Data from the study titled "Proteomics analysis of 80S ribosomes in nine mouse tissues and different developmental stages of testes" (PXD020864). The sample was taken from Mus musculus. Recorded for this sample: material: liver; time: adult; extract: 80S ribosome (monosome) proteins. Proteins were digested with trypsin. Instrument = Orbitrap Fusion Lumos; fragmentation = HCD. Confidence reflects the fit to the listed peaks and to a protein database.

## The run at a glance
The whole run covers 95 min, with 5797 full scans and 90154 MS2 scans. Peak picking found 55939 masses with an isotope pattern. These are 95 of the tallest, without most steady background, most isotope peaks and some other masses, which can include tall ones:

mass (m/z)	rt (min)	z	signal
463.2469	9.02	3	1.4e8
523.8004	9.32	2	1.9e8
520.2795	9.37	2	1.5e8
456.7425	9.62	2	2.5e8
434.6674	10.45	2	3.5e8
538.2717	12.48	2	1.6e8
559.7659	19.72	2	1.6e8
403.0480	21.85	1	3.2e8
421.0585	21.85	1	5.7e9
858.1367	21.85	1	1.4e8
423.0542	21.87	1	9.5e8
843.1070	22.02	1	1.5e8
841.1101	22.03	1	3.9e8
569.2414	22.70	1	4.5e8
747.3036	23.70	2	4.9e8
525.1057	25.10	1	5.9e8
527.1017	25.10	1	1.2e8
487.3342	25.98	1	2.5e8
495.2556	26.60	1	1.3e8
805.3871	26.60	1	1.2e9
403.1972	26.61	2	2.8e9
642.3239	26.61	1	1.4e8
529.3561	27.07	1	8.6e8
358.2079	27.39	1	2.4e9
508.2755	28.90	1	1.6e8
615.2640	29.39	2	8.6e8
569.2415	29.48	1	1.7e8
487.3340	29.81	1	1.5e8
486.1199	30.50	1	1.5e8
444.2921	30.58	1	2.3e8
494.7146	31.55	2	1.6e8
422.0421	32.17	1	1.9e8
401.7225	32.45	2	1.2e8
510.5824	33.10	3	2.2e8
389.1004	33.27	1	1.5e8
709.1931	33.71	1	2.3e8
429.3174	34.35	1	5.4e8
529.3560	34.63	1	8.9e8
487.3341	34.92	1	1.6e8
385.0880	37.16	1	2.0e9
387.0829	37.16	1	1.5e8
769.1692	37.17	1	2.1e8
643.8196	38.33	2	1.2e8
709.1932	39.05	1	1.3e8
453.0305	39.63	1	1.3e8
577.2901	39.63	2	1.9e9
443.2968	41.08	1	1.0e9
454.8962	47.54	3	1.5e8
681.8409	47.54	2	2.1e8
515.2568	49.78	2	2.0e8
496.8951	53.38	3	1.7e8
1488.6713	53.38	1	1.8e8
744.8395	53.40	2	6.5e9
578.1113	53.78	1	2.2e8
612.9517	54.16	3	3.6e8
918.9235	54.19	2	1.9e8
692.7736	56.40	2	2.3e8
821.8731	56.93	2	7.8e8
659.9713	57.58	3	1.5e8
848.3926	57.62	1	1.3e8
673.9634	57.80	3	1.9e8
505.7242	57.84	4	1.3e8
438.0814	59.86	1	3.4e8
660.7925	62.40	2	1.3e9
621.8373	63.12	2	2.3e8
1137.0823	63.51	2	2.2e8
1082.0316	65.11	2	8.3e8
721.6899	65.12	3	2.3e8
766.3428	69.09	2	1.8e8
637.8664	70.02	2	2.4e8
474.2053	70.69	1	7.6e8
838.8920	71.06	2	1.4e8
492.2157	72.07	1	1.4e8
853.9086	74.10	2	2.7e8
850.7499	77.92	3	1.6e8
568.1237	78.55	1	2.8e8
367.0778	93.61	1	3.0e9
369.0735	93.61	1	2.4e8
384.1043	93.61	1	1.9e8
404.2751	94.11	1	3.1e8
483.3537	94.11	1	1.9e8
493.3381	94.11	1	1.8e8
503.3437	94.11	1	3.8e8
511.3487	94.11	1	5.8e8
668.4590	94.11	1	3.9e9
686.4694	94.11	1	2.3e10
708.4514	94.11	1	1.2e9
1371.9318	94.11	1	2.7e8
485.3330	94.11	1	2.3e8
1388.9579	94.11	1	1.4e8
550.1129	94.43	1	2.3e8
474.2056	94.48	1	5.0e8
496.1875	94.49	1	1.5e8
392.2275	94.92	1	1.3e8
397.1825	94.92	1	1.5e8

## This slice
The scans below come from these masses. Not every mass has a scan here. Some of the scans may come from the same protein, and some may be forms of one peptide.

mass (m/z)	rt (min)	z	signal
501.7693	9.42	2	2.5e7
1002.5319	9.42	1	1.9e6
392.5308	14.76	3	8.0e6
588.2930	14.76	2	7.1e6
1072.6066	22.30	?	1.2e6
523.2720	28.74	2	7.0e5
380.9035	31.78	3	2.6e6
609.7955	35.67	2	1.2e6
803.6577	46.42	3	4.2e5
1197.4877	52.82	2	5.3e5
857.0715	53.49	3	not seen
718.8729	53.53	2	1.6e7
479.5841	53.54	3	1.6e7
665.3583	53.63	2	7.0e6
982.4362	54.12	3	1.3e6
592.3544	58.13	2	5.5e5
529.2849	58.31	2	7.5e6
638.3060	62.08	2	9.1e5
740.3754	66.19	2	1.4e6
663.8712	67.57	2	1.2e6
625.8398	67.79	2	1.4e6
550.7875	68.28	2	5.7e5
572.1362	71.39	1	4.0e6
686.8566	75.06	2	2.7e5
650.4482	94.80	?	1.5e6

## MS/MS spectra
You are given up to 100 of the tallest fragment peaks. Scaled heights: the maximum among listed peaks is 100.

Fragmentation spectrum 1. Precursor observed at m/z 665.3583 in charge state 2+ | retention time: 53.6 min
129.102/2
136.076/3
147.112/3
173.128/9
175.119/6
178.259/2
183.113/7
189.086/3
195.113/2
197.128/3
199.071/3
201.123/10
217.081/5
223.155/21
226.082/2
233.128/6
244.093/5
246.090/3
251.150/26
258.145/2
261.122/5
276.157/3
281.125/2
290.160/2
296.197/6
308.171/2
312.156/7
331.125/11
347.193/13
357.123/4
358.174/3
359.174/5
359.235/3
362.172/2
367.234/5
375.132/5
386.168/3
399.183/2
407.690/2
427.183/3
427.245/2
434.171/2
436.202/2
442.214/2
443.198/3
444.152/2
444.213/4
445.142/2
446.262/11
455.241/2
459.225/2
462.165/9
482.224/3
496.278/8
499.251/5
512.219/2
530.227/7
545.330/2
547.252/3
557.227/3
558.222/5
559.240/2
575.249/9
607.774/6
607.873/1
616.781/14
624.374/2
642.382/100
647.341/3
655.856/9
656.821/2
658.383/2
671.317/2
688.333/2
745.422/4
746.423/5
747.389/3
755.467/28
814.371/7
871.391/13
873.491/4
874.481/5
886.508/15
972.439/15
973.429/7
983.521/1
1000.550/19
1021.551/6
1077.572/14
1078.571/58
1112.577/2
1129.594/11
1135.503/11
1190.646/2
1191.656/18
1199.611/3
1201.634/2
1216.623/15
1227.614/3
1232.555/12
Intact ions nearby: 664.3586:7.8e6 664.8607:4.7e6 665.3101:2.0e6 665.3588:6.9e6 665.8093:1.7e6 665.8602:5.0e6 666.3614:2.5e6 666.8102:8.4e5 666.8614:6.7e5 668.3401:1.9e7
What each peak is: y1-H2O at 129.102 | y1 at 147.112 | a2 at 173.128 | b2-H2O at 183.113 | b2 at 201.123 | y2-H2O at 258.145 | y2 at 276.157 | internal-PVV at 296.197 | b3-H2O at 312.156 | internal-SEN at 331.125 | y3 at 347.193 | internal-ENM-H2O at 357.123 | internal-NMI at 359.174 | internal-PVVA at 367.234 | internal-ENM at 375.132 | b4-NH3 at 427.183 | b4 at 444.213 | y4 at 446.262 | internal-SENM at 462.165 | internal-PVVAE at 496.278 | y5 at 545.330 | a5 at 547.252 | b5-NH3 at 558.222 | b5 at 575.249 | y6-H2O at 624.374 | y6 at 642.382 | b6 at 688.333 | y7 at 755.467 | y8 at 886.508 | b9 at 983.521 | y9 at 1000.550 | y10 at 1129.594 | y11 at 1216.623
Peptide call: ISENMIPVVAEK
ID confidence: near certain, 99%
Not ruled out: nothing close
Likely interfering peptide: HLGFQSAVEALR, charge 2, m/z 664.36; its peaks: y1 at 175.119 | b2 at 251.150 | b3 at 308.171 | b4 at 455.241 | y7 at 745.422 | y10 at 1077.572 | y11 at 1190.646

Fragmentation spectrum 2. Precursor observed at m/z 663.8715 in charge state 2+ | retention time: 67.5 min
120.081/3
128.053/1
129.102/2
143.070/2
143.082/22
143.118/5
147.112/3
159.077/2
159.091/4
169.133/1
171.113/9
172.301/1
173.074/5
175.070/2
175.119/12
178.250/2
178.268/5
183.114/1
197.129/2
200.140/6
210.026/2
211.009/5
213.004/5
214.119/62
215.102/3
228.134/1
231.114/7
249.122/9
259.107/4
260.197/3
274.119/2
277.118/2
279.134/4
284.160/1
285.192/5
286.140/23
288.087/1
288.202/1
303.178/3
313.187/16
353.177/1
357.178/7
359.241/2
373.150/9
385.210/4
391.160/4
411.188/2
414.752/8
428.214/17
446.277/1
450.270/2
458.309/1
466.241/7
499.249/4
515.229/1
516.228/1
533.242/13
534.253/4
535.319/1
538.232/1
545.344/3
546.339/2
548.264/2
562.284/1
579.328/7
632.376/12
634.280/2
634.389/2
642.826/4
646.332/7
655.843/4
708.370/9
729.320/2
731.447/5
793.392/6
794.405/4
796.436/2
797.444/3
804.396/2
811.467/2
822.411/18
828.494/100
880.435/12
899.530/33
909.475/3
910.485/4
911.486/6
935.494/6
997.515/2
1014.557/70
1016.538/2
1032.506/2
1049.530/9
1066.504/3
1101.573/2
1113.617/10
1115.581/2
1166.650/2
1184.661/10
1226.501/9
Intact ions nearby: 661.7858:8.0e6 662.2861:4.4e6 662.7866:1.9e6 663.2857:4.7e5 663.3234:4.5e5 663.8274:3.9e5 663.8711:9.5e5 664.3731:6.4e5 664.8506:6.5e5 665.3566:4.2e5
What each peak is: b1 at 143.082 | internal-AV-CO at 143.118 | internal-PV-CO at 169.133 | internal-AV at 171.113 | internal-SS at 175.070 | y1 at 175.119 | internal-PV at 197.129 | b2 at 214.119 | internal-VD at 215.102 | internal-PVS at 284.160 | a3 at 285.192 | internal-AVD at 286.140 | y2 at 288.202 | b3 at 313.187 | internal-AVDA at 357.178 | y3 at 359.241 | y8^2+ at 414.752 | b4 at 428.214 | y9^2+ at 450.270 | y4 at 458.309 | b5 at 499.249 | y5 at 545.344 | y6 at 632.376 | y7 at 731.447 | y8-NH3 at 811.467 | y8 at 828.494 | y9 at 899.530 | y10 at 1014.557 | y11 at 1113.617 | y12-H2O at 1166.650 | y12 at 1184.661
Peptide call: (carb)-VAVDAPVSSVALR
ID confidence: very likely, 90%
Not ruled out: nothing close

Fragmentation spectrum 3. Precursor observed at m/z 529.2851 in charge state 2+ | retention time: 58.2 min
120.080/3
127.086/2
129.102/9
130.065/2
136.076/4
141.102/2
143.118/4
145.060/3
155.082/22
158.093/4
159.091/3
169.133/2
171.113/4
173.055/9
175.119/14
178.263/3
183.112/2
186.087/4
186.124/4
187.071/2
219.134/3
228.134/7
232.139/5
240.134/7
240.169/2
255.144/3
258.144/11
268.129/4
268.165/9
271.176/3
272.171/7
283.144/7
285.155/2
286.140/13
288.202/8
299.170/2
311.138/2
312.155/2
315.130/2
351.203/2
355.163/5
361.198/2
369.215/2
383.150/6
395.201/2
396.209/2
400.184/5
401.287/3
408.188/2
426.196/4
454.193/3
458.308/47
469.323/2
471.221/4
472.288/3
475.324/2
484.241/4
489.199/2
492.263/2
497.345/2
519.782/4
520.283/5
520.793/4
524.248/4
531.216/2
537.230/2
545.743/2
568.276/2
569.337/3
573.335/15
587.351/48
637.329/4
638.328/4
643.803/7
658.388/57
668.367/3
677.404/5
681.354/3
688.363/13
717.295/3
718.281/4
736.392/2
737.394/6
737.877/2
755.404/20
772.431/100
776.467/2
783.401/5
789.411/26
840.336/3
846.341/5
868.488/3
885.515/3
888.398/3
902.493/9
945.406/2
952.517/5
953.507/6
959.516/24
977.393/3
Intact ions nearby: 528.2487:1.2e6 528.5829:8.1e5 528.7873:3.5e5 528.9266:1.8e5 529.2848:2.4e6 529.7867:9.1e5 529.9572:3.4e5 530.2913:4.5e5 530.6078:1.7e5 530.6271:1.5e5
What each peak is: internal-GL-CO at 143.118 | a2 at 145.060 | y1-NH3 at 158.093 | internal-GL at 171.113 | b2 at 173.055 | y1 at 175.119 | internal-NA at 186.087 | internal-EG at 187.071 | internal-LN at 228.134 | a3 at 258.144 | b3-H2O at 268.129 | y2-NH3 at 271.176 | internal-GLN at 285.155 | b3 at 286.140 | y2 at 288.202 | internal-LNA at 299.170 | internal-NAE at 315.130 | b4 at 400.184 | y3 at 401.287 | b5-NH3 at 454.193 | y4 at 458.308 | b5 at 471.221 | p-H2O^2+ at 520.283 | y5-H2O at 569.337 | y5 at 587.351 | y6 at 658.388 | y7-NH3 at 755.404 | y7 at 772.431 | y8-NH3 at 868.488 | y8 at 885.515
Peptide call: DGLNAEGLLR
ID confidence: near certain, 99%
Not ruled out: nothing close
Likely interfering peptide: LPAAGVGDMVMATVKK, charge 3, m/z 529.96; its peaks: y4 at 475.324 | y6 at 677.404 | b8 at 681.354 | y7 at 776.467

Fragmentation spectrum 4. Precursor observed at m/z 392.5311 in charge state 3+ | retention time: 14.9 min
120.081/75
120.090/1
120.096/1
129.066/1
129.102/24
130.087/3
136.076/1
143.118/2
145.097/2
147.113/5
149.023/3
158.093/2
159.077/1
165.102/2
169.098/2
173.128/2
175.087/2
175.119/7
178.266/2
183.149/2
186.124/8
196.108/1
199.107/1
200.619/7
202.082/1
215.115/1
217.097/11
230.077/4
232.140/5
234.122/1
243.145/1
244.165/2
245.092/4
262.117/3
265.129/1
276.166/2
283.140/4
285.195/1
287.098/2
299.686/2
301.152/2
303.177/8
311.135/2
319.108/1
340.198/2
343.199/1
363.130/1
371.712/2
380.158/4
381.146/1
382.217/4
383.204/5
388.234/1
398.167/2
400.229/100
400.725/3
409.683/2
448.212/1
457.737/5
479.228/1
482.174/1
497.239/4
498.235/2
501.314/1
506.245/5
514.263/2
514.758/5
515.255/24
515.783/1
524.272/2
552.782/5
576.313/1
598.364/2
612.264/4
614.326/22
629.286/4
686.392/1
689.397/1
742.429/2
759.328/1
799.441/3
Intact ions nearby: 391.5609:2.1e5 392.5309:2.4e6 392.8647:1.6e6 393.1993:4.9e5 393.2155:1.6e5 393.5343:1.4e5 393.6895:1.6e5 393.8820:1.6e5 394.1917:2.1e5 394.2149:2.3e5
What each peak is: immonium F at 120.081 | internal-AG at 129.066 | y1-NH3 at 158.093 | internal-PA at 169.098 | y1 at 175.119 | internal-GK at 186.124 | y4^2+ at 200.619 | internal-ND-CO at 202.082 | y2-NH3 at 215.115 | internal-ND at 230.077 | y2 at 232.140 | a2 at 234.122 | b2-NH3 at 245.092 | b2 at 262.117 | internal-NDG at 287.098 | internal-DGK at 301.152 | y3 at 303.177 | internal-KVD at 343.199 | y7^2+ at 371.712 | y4-H2O at 382.217 | y4-NH3 at 383.204 | y4 at 400.229 | y9^2+ at 457.737 | y5-NH3 at 498.235 | y10-NH3^2+ at 506.245 | y10^2+ at 514.758 | y5 at 515.255 | y6 at 614.326 | b7-NH3 at 759.328 | y8 at 799.441
Peptide call: FNDGKVDPAGR
ID confidence: near certain, 99%
Not ruled out: nothing close

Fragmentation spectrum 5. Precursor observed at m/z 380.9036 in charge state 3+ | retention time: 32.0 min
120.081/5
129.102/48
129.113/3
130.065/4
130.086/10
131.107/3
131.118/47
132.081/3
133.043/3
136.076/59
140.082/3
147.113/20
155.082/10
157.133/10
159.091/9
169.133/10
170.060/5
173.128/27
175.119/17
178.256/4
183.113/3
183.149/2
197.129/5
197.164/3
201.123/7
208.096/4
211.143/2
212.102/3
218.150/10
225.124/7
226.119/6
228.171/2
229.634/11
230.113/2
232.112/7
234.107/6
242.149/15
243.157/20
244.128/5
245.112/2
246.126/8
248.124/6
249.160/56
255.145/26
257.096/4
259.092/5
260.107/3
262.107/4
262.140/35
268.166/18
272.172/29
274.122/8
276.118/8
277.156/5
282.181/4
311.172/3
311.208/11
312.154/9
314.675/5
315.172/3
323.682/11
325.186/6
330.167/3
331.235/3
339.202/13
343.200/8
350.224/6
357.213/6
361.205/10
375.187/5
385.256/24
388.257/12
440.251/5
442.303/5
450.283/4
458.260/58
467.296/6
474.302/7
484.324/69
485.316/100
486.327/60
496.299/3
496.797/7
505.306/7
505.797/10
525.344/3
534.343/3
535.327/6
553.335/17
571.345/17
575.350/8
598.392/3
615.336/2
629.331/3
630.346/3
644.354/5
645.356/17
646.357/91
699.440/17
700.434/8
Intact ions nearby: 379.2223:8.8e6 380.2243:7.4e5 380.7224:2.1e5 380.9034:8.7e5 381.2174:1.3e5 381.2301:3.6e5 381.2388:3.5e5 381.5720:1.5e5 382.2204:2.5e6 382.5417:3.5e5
What each peak is: y1-H2O at 129.102 | y1-NH3 at 130.086 | y1 at 147.113 | b2-NH3 at 225.124 | y4^2+ at 229.634 | b2 at 242.149 | y2-H2O at 244.128 | y2-NH3 at 245.112 | y2 at 262.140 | internal-PVD at 312.154 | b3-H2O at 325.186 | b3 at 343.200 | y6^2+ at 350.224 | y3 at 361.205 | y4-H2O at 440.251 | internal-TVKL at 442.303 | y8^2+ at 450.283 | y4 at 458.260 | y9-H2O^2+ at 505.306 | y9-NH3^2+ at 505.797 | b5-NH3 at 553.335 | y5 at 571.345 | y6 at 699.440
Peptide call: LQTVKLPVDK
ID confidence: near certain, 99%
Not ruled out: nothing close

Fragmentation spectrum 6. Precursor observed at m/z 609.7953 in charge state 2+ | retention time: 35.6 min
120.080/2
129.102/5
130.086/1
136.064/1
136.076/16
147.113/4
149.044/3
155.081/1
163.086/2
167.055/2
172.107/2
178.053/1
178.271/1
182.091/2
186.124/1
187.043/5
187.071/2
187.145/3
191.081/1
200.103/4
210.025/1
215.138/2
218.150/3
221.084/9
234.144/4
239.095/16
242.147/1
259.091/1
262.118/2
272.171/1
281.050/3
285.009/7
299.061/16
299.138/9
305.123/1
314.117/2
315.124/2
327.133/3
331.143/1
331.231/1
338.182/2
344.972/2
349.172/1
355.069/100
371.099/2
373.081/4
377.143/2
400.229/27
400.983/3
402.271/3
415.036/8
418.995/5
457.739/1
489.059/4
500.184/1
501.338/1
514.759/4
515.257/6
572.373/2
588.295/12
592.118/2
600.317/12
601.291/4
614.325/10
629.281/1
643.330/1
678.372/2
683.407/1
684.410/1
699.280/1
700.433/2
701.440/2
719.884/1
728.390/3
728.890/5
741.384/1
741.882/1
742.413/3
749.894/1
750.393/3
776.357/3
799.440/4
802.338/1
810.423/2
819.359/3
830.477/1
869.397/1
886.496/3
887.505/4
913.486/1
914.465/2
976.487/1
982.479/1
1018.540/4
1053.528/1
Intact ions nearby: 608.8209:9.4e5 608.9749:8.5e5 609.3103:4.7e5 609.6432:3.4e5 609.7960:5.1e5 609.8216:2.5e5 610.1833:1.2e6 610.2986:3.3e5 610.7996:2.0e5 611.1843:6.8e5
Compared with scan 4, this peptide measures about 43.00 Da heavier. The peaks in common include that scan's y4, y5, y6, y8, y9^2+ and y10^2+. Shifted by that mass: that scan's b2 to 305.123.
What each peak is: immonium F at 120.080 | a1 at 163.086 | b1 at 191.081 | b2 at 305.123 | y4 at 400.229 | y9^2+ at 457.739 | y10^2+ at 514.759 | y5 at 515.257 | p-NH3^2+ at 601.291 | y6 at 614.325 | y7 at 742.413 | y8 at 799.440 | b7-NH3 at 802.338 | b7 at 819.359 | y9 at 914.465
Peptide call: (carb)-FNDGKVDPAGR
ID confidence: very likely, 90%
Not ruled out: nothing close

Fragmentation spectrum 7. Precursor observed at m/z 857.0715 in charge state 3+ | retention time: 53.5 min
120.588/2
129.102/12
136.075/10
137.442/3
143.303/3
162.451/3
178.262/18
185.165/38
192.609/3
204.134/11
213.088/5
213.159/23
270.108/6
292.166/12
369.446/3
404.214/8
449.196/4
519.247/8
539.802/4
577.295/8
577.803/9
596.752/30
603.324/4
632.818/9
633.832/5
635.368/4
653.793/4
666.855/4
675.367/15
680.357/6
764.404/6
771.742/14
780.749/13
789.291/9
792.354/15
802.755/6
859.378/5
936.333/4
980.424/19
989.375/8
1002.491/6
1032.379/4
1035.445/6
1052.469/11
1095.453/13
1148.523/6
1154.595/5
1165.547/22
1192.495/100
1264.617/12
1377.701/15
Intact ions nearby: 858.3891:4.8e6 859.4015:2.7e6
What each peak is: y1-H2O at 129.102 | immonium Y at 136.075 | a2 at 185.165 | y2 at 204.134 | internal-PD at 213.088 | b2 at 213.159 | internal-PDG at 270.108 | internal-YK at 292.166 | y4 at 404.214 | y5 at 519.247 | y11^2+ at 596.752 | b10^2+ at 632.818 | b5 at 635.368 | b11-H2O^2+ at 680.357 | b6 at 764.404 | y7 at 792.354 | y9 at 980.424 | y10 at 1095.453 | y11 at 1192.495 | b10 at 1264.617 | b11 at 1377.701
Peptide call: IVYKMEKDEQIPDGMC(cam)IDAEGK
ID confidence: near certain, 99%
Not ruled out: nothing close

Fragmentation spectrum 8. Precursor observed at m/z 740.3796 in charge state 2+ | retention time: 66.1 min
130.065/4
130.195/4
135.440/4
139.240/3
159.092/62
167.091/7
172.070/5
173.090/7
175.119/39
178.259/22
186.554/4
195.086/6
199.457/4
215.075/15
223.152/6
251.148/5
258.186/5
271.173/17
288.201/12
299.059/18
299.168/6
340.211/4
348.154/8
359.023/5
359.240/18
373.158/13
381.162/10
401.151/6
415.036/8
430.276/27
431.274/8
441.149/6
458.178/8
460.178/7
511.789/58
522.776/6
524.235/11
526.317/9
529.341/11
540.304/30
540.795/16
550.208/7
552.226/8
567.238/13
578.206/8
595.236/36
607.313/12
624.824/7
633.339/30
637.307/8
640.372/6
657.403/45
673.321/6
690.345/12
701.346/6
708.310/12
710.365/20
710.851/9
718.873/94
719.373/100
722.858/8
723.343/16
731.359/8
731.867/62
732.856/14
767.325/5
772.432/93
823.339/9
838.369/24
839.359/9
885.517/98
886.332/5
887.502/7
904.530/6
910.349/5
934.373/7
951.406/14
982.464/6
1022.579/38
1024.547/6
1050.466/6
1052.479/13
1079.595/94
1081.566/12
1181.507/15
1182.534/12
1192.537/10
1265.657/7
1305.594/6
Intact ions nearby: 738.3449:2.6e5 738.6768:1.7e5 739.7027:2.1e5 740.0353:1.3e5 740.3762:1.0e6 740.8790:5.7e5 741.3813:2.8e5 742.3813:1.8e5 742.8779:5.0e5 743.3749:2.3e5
What each peak is: immonium W at 159.092 | internal-GH-CO at 167.091 | y1 at 175.119 | internal-GH at 195.086 | b2 at 215.075 | internal-HL at 251.148 | y2-NH3 at 271.173 | y2 at 288.201 | y3 at 359.240 | a3 at 373.158 | b3 at 401.151 | y4 at 430.276 | b4-NH3 at 441.149 | b4 at 458.178 | y9^2+ at 511.789 | y5 at 529.341 | y10^2+ at 540.304 | a5 at 567.238 | b5-NH3 at 578.206 | b5 at 595.236 | y11-NH3^2+ at 624.824 | y11^2+ at 633.339 | y6-NH3 at 640.372 | y6 at 657.403 | b6 at 708.310 | p-H2O^2+ at 731.359 | p-NH3^2+ at 731.867 | y7 at 772.432 | b7 at 823.339 | y8 at 885.517 | b8-NH3 at 934.373 | b8 at 951.406 | y9 at 1022.579 | b9 at 1050.466 | y10 at 1079.595 | b11 at 1192.537 | y11 at 1265.657
Peptide call: (carb)-GNWGHLDQVAALR
ID confidence: very likely, 85%
Not ruled out: something unlisted (long shot, 15%)

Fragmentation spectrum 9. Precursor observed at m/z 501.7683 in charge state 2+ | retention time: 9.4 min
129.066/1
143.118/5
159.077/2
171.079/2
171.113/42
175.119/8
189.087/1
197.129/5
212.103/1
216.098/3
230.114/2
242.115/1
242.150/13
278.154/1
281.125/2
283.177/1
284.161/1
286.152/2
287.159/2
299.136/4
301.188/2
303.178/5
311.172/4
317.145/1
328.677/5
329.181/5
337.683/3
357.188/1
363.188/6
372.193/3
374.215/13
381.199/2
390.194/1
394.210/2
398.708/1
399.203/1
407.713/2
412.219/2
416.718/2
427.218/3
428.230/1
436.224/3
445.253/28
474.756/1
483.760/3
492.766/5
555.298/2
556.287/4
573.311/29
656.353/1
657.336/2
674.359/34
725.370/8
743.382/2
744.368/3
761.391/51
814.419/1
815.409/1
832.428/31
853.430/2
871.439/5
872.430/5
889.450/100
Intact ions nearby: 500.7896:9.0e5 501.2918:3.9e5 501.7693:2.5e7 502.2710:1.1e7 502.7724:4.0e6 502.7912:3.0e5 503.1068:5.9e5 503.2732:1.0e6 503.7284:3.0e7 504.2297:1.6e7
What each peak is: internal-GA at 129.066 | a2 at 143.118 | internal-AS at 159.077 | b2 at 171.113 | y1 at 175.119 | internal-ST at 189.087 | internal-TQ-H2O at 212.103 | internal-GAS at 216.098 | internal-TQ at 230.114 | b3 at 242.150 | y2-NH3 at 286.152 | y5^2+ at 287.159 | internal-STQ-H2O at 299.136 | a4 at 301.188 | y2 at 303.178 | b4-H2O at 311.172 | internal-STQ at 317.145 | y6-H2O^2+ at 328.677 | b4 at 329.181 | y6^2+ at 337.683 | y3-NH3 at 357.188 | y7-H2O^2+ at 372.193 | y3 at 374.215 | y7^2+ at 381.199 | y8-H2O^2+ at 407.713 | b5-H2O at 412.219 | y8^2+ at 416.718 | y4-NH3 at 428.230 | y9-H2O^2+ at 436.224 | y4 at 445.253 | p-H2O^2+ at 492.766 | y5-NH3 at 556.287 | y5 at 573.311 | y6-H2O at 656.353 | y6-NH3 at 657.336 | y6 at 674.359 | y7-H2O at 743.382 | y7-NH3 at 744.368 | y7 at 761.391 | y8-H2O at 814.419 | y8-NH3 at 815.409 | y8 at 832.428 | y9-H2O at 871.439 | y9-NH3 at 872.430 | y9 at 889.450
Peptide call: IGASTQAAQR
ID confidence: near certain, 99%
Not ruled out: nothing close

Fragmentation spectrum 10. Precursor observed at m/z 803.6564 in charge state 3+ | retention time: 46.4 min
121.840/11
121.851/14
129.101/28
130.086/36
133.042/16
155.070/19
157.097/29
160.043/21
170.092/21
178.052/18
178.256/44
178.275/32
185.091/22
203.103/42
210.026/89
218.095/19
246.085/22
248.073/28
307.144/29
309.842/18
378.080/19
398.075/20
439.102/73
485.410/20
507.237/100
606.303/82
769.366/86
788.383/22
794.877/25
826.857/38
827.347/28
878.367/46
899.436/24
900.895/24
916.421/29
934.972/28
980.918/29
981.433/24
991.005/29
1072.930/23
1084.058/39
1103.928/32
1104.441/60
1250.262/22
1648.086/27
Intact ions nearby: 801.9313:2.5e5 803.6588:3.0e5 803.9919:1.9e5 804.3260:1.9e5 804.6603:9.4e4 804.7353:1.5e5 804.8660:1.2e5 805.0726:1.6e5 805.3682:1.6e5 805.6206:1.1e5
What each peak is: immonium C(cam) at 133.042 | b2-H2O at 185.091 | b2 at 203.103 | y4 at 507.237 | y5 at 606.303 | y6 at 769.366 | y14^2+ at 826.857 | y18^2+ at 1103.928
Peptide call: TTSC(cam)C(cam)FGGKDYSEM(ox)YVTC(cam)AR
ID confidence: very likely, 90%
Not ruled out: nothing close

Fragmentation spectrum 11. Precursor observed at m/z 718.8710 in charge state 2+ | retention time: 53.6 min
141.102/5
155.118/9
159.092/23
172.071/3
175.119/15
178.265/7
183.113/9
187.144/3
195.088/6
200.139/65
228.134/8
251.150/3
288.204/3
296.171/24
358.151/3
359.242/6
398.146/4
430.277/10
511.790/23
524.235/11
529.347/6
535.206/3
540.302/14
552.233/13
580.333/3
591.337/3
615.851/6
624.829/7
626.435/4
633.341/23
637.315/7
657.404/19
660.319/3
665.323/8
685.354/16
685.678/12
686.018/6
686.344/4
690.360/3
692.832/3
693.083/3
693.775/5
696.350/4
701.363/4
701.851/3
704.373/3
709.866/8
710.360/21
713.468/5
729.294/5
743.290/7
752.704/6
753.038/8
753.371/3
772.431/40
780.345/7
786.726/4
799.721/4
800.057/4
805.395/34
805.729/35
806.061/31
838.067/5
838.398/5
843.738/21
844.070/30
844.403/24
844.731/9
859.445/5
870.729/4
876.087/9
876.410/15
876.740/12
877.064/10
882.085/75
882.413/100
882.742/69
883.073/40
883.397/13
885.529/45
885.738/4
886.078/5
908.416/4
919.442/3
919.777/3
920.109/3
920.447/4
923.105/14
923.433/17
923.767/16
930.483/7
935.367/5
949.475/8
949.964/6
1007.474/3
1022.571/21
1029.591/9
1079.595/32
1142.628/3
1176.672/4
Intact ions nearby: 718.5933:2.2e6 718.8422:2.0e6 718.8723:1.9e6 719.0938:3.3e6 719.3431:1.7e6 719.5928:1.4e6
Compared with scan 8, the neutral mass is about 43.02 Da lighter. The peaks in common include scan 8's y5, y6, y7, y9, y9^2+, y10, y10^2+ and y11^2+. Shifted by that mass: that scan's b5 to 552.233.
What each peak is: immonium W at 159.092 | b2 at 172.071 | y1 at 175.119 | y2 at 288.204 | b3 at 358.151 | y3 at 359.242 | b4-NH3 at 398.146 | y4 at 430.277 | y9^2+ at 511.790 | a5 at 524.235 | y5 at 529.347 | b5-NH3 at 535.206 | y10^2+ at 540.302 | b5 at 552.233 | y11-NH3^2+ at 624.829 | y11^2+ at 633.341 | y6 at 657.404 | b6 at 665.323 | y12^2+ at 690.360 | p-H2O^2+ at 709.866 | p-NH3^2+ at 710.360 | y7 at 772.431 | b7 at 780.345 | b9 at 1007.474 | y9 at 1022.571 | y10 at 1079.595
Peptide call: GNWGHLDQVAALR
ID confidence: near certain, 99%
Not ruled out: nothing close

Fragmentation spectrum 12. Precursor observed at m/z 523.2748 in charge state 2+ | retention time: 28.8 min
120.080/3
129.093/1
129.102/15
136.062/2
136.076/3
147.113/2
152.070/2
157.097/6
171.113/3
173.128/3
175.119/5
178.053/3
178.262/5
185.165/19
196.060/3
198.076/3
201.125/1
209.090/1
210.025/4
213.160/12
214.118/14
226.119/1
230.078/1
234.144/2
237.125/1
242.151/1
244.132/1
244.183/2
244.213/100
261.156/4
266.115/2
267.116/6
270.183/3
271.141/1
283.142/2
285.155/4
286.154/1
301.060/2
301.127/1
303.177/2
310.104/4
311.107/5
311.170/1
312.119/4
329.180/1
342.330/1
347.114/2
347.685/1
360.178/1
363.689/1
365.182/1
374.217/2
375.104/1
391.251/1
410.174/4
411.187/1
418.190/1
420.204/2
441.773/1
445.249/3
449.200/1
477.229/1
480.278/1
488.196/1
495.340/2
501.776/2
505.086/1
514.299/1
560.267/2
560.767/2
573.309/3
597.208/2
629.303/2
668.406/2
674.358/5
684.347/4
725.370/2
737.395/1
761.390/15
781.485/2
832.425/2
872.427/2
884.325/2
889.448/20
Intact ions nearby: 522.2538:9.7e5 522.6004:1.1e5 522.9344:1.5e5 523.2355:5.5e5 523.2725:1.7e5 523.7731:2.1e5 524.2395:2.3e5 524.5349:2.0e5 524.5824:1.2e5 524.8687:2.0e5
Against scan 9, the neutral mass is about 43.01 Da heavier. The peaks in common include scan 9's y2, y3, y4, y5, y6, y7, y8 and y9. Moved by the same mass: scan 9's b3 to 285.155.
What each peak is: a1 at 129.102 | b1 at 157.097 | y1 at 175.119 | b2 at 214.118 | internal-QAA at 271.141 | b3 at 285.155 | y2-NH3 at 286.154 | y2 at 303.177 | y3 at 374.217 | y4 at 445.249 | y5 at 573.309 | y6 at 674.358 | y7 at 761.390 | y8 at 832.425 | y9-NH3 at 872.427 | y9 at 889.448
Peptide call: (carb)-IGASTQAAQR
ID confidence: very likely, 85%
Not ruled out: something unlisted (long shot, 15%)

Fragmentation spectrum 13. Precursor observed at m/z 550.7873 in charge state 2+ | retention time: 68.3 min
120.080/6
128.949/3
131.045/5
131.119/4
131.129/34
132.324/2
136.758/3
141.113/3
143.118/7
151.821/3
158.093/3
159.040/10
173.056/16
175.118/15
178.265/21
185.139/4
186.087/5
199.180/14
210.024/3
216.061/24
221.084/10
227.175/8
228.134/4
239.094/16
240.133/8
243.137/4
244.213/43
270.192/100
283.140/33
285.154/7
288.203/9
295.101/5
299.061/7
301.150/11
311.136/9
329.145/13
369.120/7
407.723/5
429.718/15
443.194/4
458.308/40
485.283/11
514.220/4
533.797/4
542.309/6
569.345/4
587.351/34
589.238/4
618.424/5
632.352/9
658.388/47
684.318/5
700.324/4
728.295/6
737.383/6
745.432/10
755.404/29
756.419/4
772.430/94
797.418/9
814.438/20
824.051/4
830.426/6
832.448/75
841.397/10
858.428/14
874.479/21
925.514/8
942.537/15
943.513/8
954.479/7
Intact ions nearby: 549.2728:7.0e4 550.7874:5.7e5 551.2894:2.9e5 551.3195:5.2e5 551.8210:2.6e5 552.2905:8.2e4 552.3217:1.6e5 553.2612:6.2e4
Against scan 3, the neutral mass is about 43.00 Da heavier. Shared peaks include that scan's y1, y2, y4, y5, y6 and y7. Shifted by that mass: scan 3's b2 to 216.061, b3 to 329.145, b5 to 514.220.
What each peak is: a1 at 131.045 | y1-NH3 at 158.093 | b1 at 159.040 | y1 at 175.118 | b2 at 216.061 | y2-H2O at 270.192 | internal-GLN at 285.154 | y2 at 288.203 | a3 at 301.150 | b3-H2O at 311.136 | b3 at 329.145 | y4 at 458.308 | b5 at 514.220 | y5-H2O at 569.345 | y5 at 587.351 | y6 at 658.388 | y7-NH3 at 755.404 | y7 at 772.430 | y9-NH3 at 925.514 | y9 at 942.537
Peptide call: (carb)-DGLNAEGLLR
ID confidence: very likely, 85%
Not ruled out: something unlisted (long shot, 15%)

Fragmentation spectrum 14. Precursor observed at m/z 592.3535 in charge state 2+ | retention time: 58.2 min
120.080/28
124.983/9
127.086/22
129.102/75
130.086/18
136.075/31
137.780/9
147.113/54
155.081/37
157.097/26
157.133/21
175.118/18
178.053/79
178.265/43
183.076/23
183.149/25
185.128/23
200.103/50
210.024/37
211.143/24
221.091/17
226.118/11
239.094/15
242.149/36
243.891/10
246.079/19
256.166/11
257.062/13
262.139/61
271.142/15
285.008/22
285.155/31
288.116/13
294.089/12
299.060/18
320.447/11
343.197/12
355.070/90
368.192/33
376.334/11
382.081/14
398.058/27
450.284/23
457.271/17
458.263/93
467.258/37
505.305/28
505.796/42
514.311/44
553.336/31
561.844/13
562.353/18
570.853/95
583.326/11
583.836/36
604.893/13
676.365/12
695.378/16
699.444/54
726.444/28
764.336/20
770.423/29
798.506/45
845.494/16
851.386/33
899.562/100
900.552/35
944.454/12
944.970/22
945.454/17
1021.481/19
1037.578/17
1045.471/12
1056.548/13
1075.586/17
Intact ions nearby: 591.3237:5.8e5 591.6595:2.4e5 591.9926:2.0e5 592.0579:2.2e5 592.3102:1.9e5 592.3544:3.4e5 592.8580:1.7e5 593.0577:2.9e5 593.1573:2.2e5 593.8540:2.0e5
Compared with scan 5, the neutral mass is about 43.00 Da heavier. Recurring here: scan 5's y1, y2, y4, y6 and y8^2+. Shifted by that mass: scan 5's b2 to 285.155.
What each peak is: a1 at 129.102 | y1-NH3 at 130.086 | y1 at 147.113 | b1 at 157.097 | internal-LP-CO at 183.149 | internal-LP at 211.143 | y2 at 262.139 | b2 at 285.155 | y3-H2O at 343.197 | b3-H2O at 368.192 | y8^2+ at 450.284 | y4 at 458.263 | b4-H2O at 467.258 | y9-H2O^2+ at 505.305 | y9-NH3^2+ at 505.796 | y9^2+ at 514.311 | y5-H2O at 553.336 | p-NH3^2+ at 583.836 | y6 at 699.444 | b6 at 726.444 | y7 at 798.506 | y8 at 899.562
Peptide call: (carb)-LQTVKLPVDK
ID confidence: very likely, 90%
Not ruled out: nothing close

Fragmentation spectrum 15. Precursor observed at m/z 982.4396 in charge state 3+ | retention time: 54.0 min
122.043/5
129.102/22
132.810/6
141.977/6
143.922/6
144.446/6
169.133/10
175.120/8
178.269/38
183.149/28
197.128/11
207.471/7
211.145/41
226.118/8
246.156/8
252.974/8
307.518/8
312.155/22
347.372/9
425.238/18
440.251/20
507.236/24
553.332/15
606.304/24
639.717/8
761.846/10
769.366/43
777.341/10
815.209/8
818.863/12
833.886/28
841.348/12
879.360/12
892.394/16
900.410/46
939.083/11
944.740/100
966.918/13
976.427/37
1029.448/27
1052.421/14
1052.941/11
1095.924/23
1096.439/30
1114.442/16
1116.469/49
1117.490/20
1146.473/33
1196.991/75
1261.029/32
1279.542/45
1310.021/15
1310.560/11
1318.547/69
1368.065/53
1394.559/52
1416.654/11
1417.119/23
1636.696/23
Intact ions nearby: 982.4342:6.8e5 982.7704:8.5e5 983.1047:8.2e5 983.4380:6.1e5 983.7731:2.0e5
Relative to scan 10, the neutral mass is about 536.35 Da heavier. The peaks in common include that scan's y4, y5 and y6.
What each peak is: internal-PV-CO at 169.133 | y1 at 175.120 | a2 at 183.149 | internal-PV at 197.128 | b2 at 211.145 | y2 at 246.156 | internal-PVD at 312.155 | b4 at 425.238 | internal-PVDK at 440.251 | y4 at 507.236 | b5 at 553.332 | y5 at 606.304 | y12^2+ at 761.846 | y6 at 769.366 | y14^2+ at 818.863 | b15^2+ at 833.886 | y15^2+ at 892.394 | y7 at 900.410 | y24^3+ at 944.740 | p-H2O^3+ at 976.427 | y8 at 1029.448 | y17^2+ at 1052.421 | y18^2+ at 1095.924 | y9 at 1116.469 | y19^2+ at 1146.473 | y20^2+ at 1196.991 | y21^2+ at 1261.029 | y10 at 1279.542 | y22-NH3^2+ at 1310.021 | y22^2+ at 1318.547 | y23^2+ at 1368.065 | y11 at 1394.559 | y14 at 1636.696
Peptide call: LPVDKTTSC(cam)C(cam)FGGKDYSEMYVTC(cam)AR
ID confidence: very likely, 90%
Not ruled out: nothing close

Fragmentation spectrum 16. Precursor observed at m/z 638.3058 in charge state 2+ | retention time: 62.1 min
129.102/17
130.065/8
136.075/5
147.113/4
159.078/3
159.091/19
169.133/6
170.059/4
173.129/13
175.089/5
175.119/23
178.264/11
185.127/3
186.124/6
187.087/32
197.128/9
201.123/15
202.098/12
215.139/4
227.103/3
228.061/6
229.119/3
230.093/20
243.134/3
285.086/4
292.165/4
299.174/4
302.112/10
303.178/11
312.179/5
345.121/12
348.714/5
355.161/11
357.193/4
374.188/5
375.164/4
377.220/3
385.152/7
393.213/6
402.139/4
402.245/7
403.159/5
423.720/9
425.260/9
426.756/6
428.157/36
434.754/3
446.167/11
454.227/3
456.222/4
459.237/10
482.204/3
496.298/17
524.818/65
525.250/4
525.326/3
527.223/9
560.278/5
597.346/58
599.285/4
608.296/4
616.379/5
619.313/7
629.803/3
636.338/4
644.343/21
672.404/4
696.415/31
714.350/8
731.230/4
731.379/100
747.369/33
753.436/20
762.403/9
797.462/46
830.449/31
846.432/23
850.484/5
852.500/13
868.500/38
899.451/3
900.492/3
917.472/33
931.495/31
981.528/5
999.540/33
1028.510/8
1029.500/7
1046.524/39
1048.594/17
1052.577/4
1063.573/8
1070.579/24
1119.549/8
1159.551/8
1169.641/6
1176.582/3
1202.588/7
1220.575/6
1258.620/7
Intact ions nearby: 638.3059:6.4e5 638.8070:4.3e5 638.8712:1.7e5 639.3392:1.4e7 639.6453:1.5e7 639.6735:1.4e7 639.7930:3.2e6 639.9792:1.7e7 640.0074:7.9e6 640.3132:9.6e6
What each peak is: immonium W at 159.091 | y1 at 175.119 | a1 at 202.098 | b1 at 230.093 | y2 at 303.178 | b2 at 345.121 | y6-H2O^2+ at 357.193 | y3 at 402.245 | b3-H2O at 428.157 | b3 at 446.167 | b4-H2O at 527.223 | p-NH3^2+ at 629.803 | y5 at 644.343 | y6-NH3 at 714.350 | y6 at 731.379 | y7 at 830.449 | y8 at 931.495 | y9-H2O at 1028.510 | y9-NH3 at 1029.500 | y9 at 1046.524
Peptide call: (carb)-WDTVSNQVQR
ID confidence: very likely, 90%
Not ruled out: nothing close

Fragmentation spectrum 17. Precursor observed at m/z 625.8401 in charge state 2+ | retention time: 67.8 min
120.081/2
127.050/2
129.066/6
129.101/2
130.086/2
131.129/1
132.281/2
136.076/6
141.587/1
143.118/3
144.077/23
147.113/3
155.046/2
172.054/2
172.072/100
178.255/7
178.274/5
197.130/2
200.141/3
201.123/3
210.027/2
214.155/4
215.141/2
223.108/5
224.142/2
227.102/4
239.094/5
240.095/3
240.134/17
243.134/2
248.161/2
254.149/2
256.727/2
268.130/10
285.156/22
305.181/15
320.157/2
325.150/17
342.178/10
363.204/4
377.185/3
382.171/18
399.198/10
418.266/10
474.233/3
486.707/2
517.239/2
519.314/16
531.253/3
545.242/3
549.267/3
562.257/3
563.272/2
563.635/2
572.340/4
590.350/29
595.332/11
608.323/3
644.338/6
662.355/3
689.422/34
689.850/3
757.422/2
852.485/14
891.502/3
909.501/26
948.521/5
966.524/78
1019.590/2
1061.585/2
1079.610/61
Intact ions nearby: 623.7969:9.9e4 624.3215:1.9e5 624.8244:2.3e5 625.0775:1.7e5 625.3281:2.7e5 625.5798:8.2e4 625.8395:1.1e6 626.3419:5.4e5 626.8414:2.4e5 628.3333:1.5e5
What each peak is: y1-H2O at 129.101 | y1-NH3 at 130.086 | immonium Y at 136.076 | a1 at 144.077 | y1 at 147.113 | b1 at 172.072 | internal-TI-H2O at 197.130 | internal-TI at 215.141 | y2 at 248.161 | b2-NH3 at 268.130 | b2 at 285.156 | y3 at 305.181 | b3-NH3 at 325.150 | b3 at 342.178 | internal-GGYV at 377.185 | b4-NH3 at 382.171 | b4 at 399.198 | y4 at 418.266 | y5 at 519.314 | b5 at 562.257 | y6-H2O at 572.340 | y6 at 590.350 | y7 at 689.422 | y8 at 852.485 | y9-H2O at 891.502 | y9 at 909.501 | y10-H2O at 948.521 | y10 at 966.524 | y11 at 1079.610
Peptide call: (carb)-QLGGYVATIGTK
ID confidence: likely, 65%
Not ruled out: something unlisted (long shot, 35%)

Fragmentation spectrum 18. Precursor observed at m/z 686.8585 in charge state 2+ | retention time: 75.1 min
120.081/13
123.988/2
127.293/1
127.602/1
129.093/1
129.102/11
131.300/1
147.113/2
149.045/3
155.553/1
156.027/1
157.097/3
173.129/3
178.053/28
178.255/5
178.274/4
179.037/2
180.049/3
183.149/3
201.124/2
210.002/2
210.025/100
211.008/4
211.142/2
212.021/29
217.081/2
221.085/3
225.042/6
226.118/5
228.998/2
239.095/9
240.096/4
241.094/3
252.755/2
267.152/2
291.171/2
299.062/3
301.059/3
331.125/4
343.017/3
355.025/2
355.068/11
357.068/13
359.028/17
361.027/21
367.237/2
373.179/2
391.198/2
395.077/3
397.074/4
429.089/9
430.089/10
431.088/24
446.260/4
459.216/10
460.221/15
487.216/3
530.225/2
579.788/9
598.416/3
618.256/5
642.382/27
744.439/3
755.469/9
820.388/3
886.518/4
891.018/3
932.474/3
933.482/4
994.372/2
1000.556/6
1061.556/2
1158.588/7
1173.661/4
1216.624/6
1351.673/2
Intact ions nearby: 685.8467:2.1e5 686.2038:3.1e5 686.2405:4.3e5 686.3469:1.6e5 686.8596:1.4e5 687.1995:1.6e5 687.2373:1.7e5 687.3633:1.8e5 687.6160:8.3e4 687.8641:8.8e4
Relative to scan 1, the neutral mass is about 43.00 Da heavier. Shared peaks include that scan's y1, y4, y6, y7, y8, y9 and y11. Moved by the same mass: scan 1's b4 to 487.216, b5 to 618.256.
What each peak is: a1 at 129.102 | y1 at 147.113 | b1 at 157.097 | b2-H2O at 226.118 | y4 at 446.260 | b4 at 487.216 | b5 at 618.256 | y6 at 642.382 | y7 at 755.469 | y8 at 886.518 | y9 at 1000.556 | y11 at 1216.624
Peptide call: (carb)-ISENMIPVVAEK
ID confidence: very likely, 90%
Not ruled out: nothing close

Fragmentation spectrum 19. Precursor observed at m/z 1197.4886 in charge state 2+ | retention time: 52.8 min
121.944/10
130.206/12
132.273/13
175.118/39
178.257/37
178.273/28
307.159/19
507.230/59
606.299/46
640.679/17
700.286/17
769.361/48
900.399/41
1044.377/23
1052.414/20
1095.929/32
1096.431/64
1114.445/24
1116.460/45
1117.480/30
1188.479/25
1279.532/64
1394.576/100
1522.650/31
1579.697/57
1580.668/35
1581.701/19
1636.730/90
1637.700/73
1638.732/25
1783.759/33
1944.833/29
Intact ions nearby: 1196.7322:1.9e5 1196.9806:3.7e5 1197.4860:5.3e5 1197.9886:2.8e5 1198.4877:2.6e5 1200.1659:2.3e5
What each peak is: y1 at 175.118 | y4 at 507.230 | y5 at 606.299 | y6 at 769.361 | y7 at 900.399 | y17^2+ at 1052.414 | y18^2+ at 1095.929 | y18^2+ isotope at 1096.431 | y9 at 1116.460 | p-NH3^2+ at 1188.479 | y10 at 1279.532 | y11 at 1394.576 | y12 at 1522.650 | y13 at 1579.697 | y15 at 1783.759
Peptide call: TTSC(cam)C(cam)FGGKDYSEMYVTC(cam)AR at M+1
ID confidence: near certain, 99%
Not ruled out: nothing close

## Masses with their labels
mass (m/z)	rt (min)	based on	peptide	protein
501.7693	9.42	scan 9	IGASTQAAQR	Ces1d
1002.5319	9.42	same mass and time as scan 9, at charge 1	IGASTQAAQR	Ces1d
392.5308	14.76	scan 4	FNDGKVDPAGR	Rgn
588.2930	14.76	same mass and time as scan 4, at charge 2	FNDGKVDPAGR	Rgn
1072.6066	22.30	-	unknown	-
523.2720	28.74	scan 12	(carb)-IGASTQAAQR	Ces1d
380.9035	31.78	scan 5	LQTVKLPVDK	Rgn
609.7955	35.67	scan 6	(carb)-FNDGKVDPAGR	Rgn
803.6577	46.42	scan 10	TTSC(cam)C(cam)FGGKDYSEM(ox)YVTC(cam)AR	Rgn
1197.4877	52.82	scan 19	TTSC(cam)C(cam)FGGKDYSEMYVTC(cam)AR at M+1	Rgn
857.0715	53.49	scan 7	IVYKMEKDEQIPDGMC(cam)IDAEGK	Rgn
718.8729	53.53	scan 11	GNWGHLDQVAALR	Ces1d
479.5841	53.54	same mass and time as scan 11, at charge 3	GNWGHLDQVAALR	Ces1d
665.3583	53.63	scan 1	ISENMIPVVAEK	Ces1d
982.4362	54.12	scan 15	LPVDKTTSC(cam)C(cam)FGGKDYSEMYVTC(cam)AR	Rgn
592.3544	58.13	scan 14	(carb)-LQTVKLPVDK	Rgn
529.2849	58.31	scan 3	DGLNAEGLLR	Rgn
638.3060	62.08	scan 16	(carb)-WDTVSNQVQR	Rgn
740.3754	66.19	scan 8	(carb)-GNWGHLDQVAALR	Ces1d
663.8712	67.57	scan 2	(carb)-VAVDAPVSSVALR	Rgn
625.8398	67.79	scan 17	(carb)-QLGGYVATIGTK (uncertain)	Rgn, if the peptide is right
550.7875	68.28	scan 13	(carb)-DGLNAEGLLR	Rgn
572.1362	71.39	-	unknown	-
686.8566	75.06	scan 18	(carb)-ISENMIPVVAEK	Ces1d
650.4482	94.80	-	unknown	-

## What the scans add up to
- Scans 1, 8, 9, 11, 12 and 18: 3 peptides of Carboxylesterase 1D (Ces1d, Q8VCT4). These scans cover residues 187-199, 389-400 and 527-536 of its 565 residues.
- Scans 2, 3, 4, 5, 6, 7, 10, 13, 14, 15, 16 and 19: 8 peptides of Regucalcin (Rgn, Q64374). These scans cover residues 42-64, 102-112, 192-213 and 235-274 of its 299 residues. Scan 17 may belong here too.